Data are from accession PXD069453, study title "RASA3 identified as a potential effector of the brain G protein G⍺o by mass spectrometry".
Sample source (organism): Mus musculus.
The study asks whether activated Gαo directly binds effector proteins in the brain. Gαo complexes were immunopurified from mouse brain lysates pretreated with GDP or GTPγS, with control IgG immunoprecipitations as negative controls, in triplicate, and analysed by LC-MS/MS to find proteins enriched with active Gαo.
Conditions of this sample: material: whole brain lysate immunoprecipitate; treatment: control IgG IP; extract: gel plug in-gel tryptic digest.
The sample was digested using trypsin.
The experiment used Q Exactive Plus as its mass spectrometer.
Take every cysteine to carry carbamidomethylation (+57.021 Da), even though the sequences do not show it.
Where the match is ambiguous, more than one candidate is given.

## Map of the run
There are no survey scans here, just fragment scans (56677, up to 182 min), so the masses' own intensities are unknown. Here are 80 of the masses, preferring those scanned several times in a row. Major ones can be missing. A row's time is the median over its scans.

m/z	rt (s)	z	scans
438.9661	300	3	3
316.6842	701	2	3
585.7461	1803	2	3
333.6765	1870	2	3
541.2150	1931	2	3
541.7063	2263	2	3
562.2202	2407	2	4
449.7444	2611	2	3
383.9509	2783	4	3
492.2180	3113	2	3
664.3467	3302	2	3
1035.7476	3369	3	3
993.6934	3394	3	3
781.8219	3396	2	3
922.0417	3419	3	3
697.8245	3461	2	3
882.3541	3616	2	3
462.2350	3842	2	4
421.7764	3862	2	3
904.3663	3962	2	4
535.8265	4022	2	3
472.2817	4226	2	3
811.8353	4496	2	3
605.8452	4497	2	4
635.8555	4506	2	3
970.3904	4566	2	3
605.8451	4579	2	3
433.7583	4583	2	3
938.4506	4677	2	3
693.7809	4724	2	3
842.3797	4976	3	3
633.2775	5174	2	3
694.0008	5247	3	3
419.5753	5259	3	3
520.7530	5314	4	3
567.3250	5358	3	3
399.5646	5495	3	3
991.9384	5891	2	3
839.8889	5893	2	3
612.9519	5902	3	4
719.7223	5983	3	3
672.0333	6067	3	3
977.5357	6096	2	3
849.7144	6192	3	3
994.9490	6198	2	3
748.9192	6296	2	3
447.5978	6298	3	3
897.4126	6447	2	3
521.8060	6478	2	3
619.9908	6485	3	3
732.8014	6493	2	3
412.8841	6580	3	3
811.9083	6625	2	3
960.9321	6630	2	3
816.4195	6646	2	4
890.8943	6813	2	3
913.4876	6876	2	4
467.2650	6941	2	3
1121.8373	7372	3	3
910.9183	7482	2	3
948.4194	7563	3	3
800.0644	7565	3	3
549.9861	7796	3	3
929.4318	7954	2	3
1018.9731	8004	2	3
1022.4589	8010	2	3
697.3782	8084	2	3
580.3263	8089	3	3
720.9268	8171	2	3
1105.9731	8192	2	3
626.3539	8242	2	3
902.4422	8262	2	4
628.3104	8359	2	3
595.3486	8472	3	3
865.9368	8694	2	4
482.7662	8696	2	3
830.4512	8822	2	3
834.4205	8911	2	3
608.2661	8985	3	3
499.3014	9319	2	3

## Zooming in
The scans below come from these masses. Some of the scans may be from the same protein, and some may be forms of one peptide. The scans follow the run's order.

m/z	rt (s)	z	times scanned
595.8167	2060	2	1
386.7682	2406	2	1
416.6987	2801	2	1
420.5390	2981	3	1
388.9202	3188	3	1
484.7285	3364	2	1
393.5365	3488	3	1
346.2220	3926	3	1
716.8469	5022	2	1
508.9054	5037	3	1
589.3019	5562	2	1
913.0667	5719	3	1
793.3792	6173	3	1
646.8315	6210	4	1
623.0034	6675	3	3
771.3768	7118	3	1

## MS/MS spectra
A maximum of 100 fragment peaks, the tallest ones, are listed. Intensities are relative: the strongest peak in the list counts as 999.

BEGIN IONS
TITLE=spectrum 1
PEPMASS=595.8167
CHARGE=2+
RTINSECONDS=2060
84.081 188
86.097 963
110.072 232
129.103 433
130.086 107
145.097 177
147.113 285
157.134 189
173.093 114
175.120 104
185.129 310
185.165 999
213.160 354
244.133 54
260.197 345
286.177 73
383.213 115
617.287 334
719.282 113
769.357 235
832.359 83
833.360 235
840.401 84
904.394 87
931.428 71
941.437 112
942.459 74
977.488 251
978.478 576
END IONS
Possible sequences: no confident match

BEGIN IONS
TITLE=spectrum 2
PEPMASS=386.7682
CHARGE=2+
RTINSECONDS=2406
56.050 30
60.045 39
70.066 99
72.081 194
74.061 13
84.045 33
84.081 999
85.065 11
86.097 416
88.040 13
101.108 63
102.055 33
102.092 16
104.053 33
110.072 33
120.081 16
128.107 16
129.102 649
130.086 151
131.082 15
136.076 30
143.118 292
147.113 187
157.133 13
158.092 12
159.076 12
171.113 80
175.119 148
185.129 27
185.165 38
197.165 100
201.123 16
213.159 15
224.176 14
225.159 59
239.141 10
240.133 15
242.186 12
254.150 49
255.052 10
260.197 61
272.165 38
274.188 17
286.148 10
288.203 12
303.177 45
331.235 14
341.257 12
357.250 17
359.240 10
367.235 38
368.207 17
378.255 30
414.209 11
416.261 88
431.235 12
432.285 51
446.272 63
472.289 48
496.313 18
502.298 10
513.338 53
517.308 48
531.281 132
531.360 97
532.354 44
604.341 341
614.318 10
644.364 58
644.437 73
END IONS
Possible sequences: {"KLVTAIK": "99%"}
Ion assignments:
84.081,imm. K-NH3
129.102,y1-H2O
86.097,imm. L/I
72.081,imm. V
147.113,y1
130.086,y1-NH3
531.360,y5
644.437,y6
101.108,a1
260.197,y2
225.159,b2-NH3
513.338,b5
432.285,y4
378.255,precursor-NH3++
496.313,b5-NH3
331.235,y3
224.176,b2-H2O
74.061,imm. T
341.257,b3
242.186,b2

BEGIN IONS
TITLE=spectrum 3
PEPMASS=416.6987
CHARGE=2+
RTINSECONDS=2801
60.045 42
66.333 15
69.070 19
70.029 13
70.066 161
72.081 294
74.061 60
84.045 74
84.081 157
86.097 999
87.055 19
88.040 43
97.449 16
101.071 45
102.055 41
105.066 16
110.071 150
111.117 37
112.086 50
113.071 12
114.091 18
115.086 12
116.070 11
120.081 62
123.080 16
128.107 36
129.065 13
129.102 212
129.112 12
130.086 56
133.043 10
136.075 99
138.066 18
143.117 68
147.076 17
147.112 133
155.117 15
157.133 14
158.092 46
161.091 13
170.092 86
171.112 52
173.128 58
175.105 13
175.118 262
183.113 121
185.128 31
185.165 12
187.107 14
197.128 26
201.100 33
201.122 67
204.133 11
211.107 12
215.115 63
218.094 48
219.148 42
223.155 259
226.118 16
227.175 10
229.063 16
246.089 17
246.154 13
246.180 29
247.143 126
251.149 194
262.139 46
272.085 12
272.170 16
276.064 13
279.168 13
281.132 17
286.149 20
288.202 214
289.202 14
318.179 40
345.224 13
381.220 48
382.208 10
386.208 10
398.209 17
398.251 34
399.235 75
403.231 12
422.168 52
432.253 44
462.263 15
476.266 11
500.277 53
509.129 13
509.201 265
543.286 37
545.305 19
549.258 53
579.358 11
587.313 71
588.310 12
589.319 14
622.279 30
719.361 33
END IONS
Possible sequences: {"(-17.03)-QVISCDK": "95%"}
Ion assignments:
86.097,imm. L/I
72.081,imm. V
509.201,y4
129.102,y1-H2O
84.081,imm. K-NH3
147.112,y1
183.113,a2
84.045,a1
130.086,y1-NH3
422.168,y3
262.139,y2
101.071,imm. Q
88.040,imm. D
60.045,imm. S
622.279,y5
211.107,b2
133.043,imm. C(cam)

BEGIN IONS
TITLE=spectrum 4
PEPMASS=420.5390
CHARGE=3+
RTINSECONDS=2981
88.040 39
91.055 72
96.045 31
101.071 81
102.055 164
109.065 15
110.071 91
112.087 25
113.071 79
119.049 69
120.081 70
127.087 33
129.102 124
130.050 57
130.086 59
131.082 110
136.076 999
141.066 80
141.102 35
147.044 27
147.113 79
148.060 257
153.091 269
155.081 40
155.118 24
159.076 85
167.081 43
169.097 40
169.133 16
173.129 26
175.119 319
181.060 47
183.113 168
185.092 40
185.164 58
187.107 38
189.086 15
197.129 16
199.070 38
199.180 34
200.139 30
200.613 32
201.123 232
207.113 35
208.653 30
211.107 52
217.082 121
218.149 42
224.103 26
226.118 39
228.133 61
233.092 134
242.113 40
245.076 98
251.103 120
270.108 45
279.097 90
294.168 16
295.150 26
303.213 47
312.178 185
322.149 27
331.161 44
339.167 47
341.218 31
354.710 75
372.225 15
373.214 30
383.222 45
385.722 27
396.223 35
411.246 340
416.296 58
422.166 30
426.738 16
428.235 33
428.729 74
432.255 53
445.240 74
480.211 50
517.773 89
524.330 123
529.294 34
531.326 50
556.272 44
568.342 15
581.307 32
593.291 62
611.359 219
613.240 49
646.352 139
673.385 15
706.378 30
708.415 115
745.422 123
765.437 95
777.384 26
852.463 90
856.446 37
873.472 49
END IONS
Possible sequences: {"YDESGPSIVHR": "99%"}
Ion assignments:
136.076,imm. Y
411.246,y3
175.119,y1
611.359,y5
312.178,y2
102.055,imm. E
524.330,y4
251.103,a2
708.415,y6
765.437,y7
110.071,imm. H
852.463,y8
279.097,b2
354.710,y6++
383.222,y7++
242.113,int. SGP
88.040,imm. D
224.103,int. SGP-H2O
295.150,y2-NH3
112.087,imm. R-NH3
294.168,y2-H2O
426.738,y8++

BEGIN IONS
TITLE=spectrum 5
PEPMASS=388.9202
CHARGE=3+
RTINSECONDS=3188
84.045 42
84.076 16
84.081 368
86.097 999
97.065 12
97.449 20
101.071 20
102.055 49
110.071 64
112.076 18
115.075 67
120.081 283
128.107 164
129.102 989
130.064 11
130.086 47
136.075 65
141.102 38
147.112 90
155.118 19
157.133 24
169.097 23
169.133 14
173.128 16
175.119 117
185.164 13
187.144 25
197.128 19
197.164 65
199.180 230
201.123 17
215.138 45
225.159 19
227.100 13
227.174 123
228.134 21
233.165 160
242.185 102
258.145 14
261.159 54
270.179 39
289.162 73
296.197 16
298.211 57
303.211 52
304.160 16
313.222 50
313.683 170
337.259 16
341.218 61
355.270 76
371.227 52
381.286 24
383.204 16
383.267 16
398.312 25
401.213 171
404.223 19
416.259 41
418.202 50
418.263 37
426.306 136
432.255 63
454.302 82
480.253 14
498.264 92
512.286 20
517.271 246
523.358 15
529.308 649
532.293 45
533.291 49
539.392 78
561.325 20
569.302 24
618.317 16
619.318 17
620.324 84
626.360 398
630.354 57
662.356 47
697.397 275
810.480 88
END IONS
Possible sequences: {"IKIIAPPERK": "99%"}
Ion assignments:
86.097,imm. L/I
129.102,y1-H2O
529.308,y4
626.360,y5
84.081,imm. K-NH3
697.397,y6
313.683,y5++
426.306,int. KIIA
242.185,b2
147.112,y1
810.480,y7
539.392,b5
355.270,b3
432.255,y3
298.211,int. IIA
303.211,y2
102.055,imm. E
130.086,y1-NH3
84.045,imm. E-H2O
512.286,y4-NH3
225.159,b2-NH3
337.259,b3-H2O
383.204,int. PER
480.253,int. PPER
169.133,b3-H2O++

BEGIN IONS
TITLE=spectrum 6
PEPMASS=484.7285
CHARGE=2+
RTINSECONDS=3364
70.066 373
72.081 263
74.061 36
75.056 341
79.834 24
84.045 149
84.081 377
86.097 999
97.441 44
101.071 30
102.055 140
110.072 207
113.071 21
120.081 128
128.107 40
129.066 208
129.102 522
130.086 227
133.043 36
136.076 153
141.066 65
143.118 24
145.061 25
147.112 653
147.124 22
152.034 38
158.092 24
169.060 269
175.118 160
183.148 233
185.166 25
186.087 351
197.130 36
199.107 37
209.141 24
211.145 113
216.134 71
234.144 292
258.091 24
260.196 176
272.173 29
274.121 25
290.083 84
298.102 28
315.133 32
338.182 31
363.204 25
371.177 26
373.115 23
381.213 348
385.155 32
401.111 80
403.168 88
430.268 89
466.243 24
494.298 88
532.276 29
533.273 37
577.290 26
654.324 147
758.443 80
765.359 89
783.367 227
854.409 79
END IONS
Possible sequences: {"GQECIFSK": "99%"}
Ion assignments:
86.097,imm. L/I
147.112,y1
129.102,y1-H2O
84.081,imm. K-NH3
186.087,b2
381.213,y3
234.144,y2
169.060,b2-NH3
783.367,y6
130.086,y1-NH3
84.045,imm. E-H2O
654.324,y5
102.055,imm. E
120.081,imm. F
765.359,y6-H2O
494.298,y4
216.134,y2-H2O
133.043,imm. C(cam)
315.133,b3
101.071,imm. Q
298.102,b3-NH3
274.121,int. CI
363.204,y3-H2O
158.092,a2

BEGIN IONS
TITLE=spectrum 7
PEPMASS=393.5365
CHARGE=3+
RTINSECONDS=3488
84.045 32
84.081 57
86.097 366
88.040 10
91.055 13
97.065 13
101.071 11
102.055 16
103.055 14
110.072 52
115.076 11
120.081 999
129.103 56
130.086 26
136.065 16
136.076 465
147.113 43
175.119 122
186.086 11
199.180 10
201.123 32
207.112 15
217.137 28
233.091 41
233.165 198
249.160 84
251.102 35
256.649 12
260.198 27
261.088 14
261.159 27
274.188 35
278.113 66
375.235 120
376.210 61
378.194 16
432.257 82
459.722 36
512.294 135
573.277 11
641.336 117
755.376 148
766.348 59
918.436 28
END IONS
Possible sequences: {"FLYNEHTVR": "99%"}
Ion assignments:
120.081,imm. F
136.076,imm. Y
86.097,imm. L/I
233.165,a2
755.376,y6
512.294,y4
175.119,y1
375.235,y3
641.336,y5
278.113,int. YN
110.072,imm. H
459.722,y7++
274.188,y2
84.045,imm. E-H2O
201.123,int. TV
918.436,y7
261.159,b2
378.194,y6++
102.055,imm. E
256.649,y4++

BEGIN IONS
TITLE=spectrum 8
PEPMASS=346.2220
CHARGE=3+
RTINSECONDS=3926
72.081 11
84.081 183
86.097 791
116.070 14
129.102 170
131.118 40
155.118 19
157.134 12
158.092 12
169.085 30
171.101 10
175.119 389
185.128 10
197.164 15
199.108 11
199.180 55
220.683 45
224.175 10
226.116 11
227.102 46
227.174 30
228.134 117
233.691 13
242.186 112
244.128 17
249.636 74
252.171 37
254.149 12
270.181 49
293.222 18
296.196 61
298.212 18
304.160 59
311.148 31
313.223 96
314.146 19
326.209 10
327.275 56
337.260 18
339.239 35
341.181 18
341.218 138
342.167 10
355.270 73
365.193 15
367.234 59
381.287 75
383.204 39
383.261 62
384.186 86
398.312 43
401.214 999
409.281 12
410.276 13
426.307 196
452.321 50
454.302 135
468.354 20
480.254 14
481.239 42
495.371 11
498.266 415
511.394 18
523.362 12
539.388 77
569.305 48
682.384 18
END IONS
Relative to scan 5, this peptide measures about 128.09 Da lighter. The peaks in common include that scan's b2, b3 and b5. Moved by the same mass, divided by the ion's charge: scan 5's y2 to 175.119 (y1 here), y3 to 304.160 (y2 here), y4 to 401.214 (y3 here), y5 to 498.266 (y4 here), y5++ to 249.636 (y4++ here).
Possible sequences: {"IKIIAPPER": "98%"}
Ion assignments:
401.214,y3
86.097,imm. L/I
498.266,y4
175.119,y1
426.307,int. KIIA
84.081,imm. K-NH3
228.134,y6+++
242.186,b2
384.186,y3-NH3
539.388,b5
249.636,y4++
355.270,b3
304.160,y2
327.275,a3
199.180,int. II-CO
569.305,y5
227.102,int. PE
481.239,y4-NH3
383.204,y3-H2O
227.174,int. II
468.354,b4
682.384,y6
511.394,a5
337.260,b3-H2O
298.212,int. IIA
480.254,y4-H2O
157.134,int. IA-CO
158.092,y1-NH3
199.108,int. PE-CO
224.175,b2-H2O
185.128,int. IA

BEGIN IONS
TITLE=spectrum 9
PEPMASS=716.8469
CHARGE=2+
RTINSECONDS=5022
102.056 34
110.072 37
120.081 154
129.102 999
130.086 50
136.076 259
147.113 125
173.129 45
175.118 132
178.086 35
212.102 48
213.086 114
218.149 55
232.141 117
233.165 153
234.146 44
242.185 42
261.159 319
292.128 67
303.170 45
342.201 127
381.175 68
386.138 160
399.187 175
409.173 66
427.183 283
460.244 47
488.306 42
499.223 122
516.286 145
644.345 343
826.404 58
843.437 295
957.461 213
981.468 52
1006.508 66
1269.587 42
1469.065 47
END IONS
Possible sequences: {"(-17.03)-QDSLYQAGAANVGR": "90%"}
Ion assignments:
644.345,y7
843.437,y9
427.183,b4
136.076,imm. Y
399.187,a4
516.286,y5
175.118,y1
232.141,y2
1006.508,y10
409.173,b4-H2O
826.404,y9-NH3

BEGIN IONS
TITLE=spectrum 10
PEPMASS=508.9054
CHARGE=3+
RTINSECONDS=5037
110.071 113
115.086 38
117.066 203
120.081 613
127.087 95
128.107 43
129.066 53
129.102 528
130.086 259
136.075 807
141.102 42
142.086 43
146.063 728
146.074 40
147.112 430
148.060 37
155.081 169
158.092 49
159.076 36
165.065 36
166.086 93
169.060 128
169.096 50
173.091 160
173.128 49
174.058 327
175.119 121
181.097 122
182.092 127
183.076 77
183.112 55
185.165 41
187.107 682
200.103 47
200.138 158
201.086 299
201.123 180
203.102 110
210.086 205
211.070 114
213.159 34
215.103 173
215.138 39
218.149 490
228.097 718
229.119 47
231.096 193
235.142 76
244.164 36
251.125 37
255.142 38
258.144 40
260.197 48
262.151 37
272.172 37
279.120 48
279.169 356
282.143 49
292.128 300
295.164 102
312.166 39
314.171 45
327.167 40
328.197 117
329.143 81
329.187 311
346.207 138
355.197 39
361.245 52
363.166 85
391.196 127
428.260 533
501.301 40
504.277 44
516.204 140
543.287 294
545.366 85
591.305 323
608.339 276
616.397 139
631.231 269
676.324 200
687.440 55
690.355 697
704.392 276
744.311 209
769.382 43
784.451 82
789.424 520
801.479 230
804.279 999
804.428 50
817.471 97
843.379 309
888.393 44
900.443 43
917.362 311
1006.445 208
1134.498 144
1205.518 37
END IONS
Possible sequences: {"(+42.01)-MDDREDLVYQAK": "99%"}
Ion assignments:
804.279,b6
136.075,imm. Y
146.063,a1
129.102,y1-H2O
218.149,y2
147.112,y1
174.058,b1
917.362,b7
704.392,y6-NH3
608.339,y5
130.086,y1-NH3
676.324,y11++
201.123,y2-NH3
200.138,y2-H2O
516.204,int. DDRE
346.207,y3
391.196,int. VYQ
328.197,y3-H2O
363.166,int. YQA
504.277,int. LVYQ
255.142,y4++

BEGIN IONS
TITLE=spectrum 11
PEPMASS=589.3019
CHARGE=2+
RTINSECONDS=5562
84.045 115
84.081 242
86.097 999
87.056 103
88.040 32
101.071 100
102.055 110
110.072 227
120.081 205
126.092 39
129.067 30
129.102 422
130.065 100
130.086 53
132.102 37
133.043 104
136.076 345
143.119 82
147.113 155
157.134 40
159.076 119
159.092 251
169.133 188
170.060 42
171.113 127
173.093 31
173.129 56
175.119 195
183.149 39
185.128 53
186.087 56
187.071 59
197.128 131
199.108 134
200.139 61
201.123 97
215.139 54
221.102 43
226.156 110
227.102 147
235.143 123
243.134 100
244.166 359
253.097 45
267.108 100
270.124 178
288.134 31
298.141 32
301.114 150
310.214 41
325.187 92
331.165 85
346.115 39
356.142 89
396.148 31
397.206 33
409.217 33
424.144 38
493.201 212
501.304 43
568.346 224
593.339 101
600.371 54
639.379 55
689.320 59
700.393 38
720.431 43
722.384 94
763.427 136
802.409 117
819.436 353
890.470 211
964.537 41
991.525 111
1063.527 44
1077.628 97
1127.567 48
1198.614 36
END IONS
Possible sequences: {"WTAPEAIAYR": "99%"}
Ion assignments:
86.097,imm. L/I
819.436,y7
136.076,imm. Y
159.092,imm. W
890.470,y8
175.119,y1
270.124,b2-H2O
802.409,y7-NH3
84.045,imm. E-H2O
991.525,y9
102.055,imm. E
593.339,y5
722.384,y6
409.217,y3
298.141,int. APE
288.134,b2

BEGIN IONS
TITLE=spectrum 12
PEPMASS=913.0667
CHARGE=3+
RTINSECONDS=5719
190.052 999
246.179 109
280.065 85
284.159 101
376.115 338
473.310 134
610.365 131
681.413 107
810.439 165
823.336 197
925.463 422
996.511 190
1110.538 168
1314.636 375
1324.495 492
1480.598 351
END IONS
Possible sequences: {"(+42.01)-M(+15.99)EGYQRPCDEVGFNADEAHNIVK": "99%"}
Ion assignments:
190.052,b1
1324.495,b10
925.463,y8
1314.636,y12
1480.598,b12
376.115,b3
823.336,b6
996.511,y9
1110.538,y10
810.439,y7
473.310,y4
610.365,y5
246.179,y2
681.413,y6

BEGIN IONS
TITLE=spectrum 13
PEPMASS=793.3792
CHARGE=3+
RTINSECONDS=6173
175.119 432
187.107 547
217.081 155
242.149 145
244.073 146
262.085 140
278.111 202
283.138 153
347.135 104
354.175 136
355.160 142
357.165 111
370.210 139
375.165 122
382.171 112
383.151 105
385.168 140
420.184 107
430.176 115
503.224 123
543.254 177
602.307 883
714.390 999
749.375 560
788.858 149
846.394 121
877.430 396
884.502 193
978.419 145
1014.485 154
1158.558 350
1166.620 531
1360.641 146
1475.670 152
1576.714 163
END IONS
Possible sequences: {"SVCTLQITDTTGSHQFPAMQR": "99%"}
Ion assignments:
602.307,y5
749.375,y6
187.107,b2
175.119,y1
877.430,y7
1158.558,y10
543.254,b5-H2O
1576.714,y14
217.081,int. TD
1014.485,y8
1475.670,y13
788.858,y14++
1360.641,y12
244.073,int. CT-H2O
242.149,int. LQ
262.085,int. CT
503.224,int. CTLQ
430.176,b4-H2O
347.135,b3

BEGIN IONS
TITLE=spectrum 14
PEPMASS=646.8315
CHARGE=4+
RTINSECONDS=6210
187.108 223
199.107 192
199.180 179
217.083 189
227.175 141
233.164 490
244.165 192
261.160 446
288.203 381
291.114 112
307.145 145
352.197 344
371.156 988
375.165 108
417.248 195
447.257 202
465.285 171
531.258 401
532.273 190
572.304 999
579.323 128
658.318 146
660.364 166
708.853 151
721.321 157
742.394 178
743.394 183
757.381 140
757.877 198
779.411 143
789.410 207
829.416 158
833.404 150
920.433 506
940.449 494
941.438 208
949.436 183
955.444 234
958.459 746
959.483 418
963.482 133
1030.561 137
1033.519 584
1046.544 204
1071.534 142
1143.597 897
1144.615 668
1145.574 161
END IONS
Possible sequences: {"ITHLNYSELPTGDPSGIEKDELR": "90%"}
Ion assignments:
572.304,y10++
371.156,int. PTGD
1143.597,y10
958.459,b8
940.449,b8-H2O
288.203,y2
352.197,b3
941.438,b8-NH3
789.410,y6
1046.544,y9
757.877,y14++ iso1
417.248,y3
199.107,int. PT
532.273,y4
217.083,int. SE
742.394,b6
465.285,b4
660.364,y5
829.416,b7
708.853,y13++
833.404,b16-NH3++
658.318,y12++
1071.534,b9
757.381,y14++
579.323,b5

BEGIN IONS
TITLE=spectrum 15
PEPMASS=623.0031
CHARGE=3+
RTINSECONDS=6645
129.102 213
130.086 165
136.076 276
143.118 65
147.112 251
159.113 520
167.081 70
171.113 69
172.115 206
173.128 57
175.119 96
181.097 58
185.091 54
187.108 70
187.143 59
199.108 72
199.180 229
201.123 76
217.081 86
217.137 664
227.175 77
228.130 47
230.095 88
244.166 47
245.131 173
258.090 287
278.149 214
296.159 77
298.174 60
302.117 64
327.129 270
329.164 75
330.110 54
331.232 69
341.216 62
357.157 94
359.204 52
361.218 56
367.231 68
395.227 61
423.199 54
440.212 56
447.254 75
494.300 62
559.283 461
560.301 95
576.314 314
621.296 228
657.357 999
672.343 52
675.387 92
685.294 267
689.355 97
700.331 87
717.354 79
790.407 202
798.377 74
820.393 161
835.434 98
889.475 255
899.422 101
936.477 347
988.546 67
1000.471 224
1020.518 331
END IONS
Possible sequences: no peptide assigned

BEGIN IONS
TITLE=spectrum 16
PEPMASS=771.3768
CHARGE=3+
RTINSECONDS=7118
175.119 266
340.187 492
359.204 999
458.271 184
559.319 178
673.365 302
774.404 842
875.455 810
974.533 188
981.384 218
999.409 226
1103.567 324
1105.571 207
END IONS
Possible sequences: {"TAAGYGDFSEPLEVTTNTVPSR": "90%"}
Ion assignments:
359.204,y3
774.404,y7
875.455,y8
340.187,int. EPL
1103.567,y10
673.365,y6
175.119,y1
999.409,b10
981.384,b10-H2O
974.533,y9
458.271,y4
559.319,y5

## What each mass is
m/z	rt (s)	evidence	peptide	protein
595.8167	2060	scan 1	not assigned	-
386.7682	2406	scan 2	KLVTAIK	Selenow
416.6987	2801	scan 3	(-17.03)-QVISCDK	Diras1 (or a close relative)
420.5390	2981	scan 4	YDESGPSIVHR	Actb (or a close relative)
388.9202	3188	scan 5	IKIIAPPERK	Actb (or a close relative)
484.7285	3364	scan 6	GQECIFSK	Lratd1
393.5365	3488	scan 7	FLYNEHTVR	Iars1
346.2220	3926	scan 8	IKIIAPPER	Actb (or a close relative)
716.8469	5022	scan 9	(-17.03)-QDSLYQAGAANVGR	Lratd1
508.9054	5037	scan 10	(+42.01)-MDDREDLVYQAK	Ywhae
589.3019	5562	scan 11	WTAPEAIAYR	Epha4 (or a close relative)
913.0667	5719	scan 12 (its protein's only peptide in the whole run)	(+42.01)-M(+15.99)EGYQRPCDEVGFNADEAHNIVK	Dynlt3 (rests on one peptide)
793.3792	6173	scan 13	SVCTLQITDTTGSHQFPAMQR	Diras1
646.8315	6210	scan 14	ITHLNYSELPTGDPSGIEKDELR	Lratd1
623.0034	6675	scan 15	not assigned	-
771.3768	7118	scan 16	TAAGYGDFSEPLEVTTNTVPSR	Epha4

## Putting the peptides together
- Scans 3 and 13: 2 peptides of GTP-binding protein Di-Ras1 (Diras1, Q91Z61). These scans cover residues 46-73 of its 198 residues. 1 of the peptides could also come from a close relative.
- Scans 4, 5 and 8: 3 peptides of Actin, cytoplasmic 1 (Actb, P60710). These scans cover residues 327-336 and 362-372 of its 375 residues. Each could also come from a close relative.
- Scans 6, 9 and 14: 3 peptides of Protein LRATD1 (Lratd1, Q9D650). These scans cover residues 8-30, 91-98 and 163-176 of its 292 residues.
- Scans 11 and 16: 2 peptides of Ephrin type-A receptor 4 (Epha4, Q03137). These scans cover residues 517-538 and 790-799 of its 986 residues. 1 of the peptides could also come from a close relative.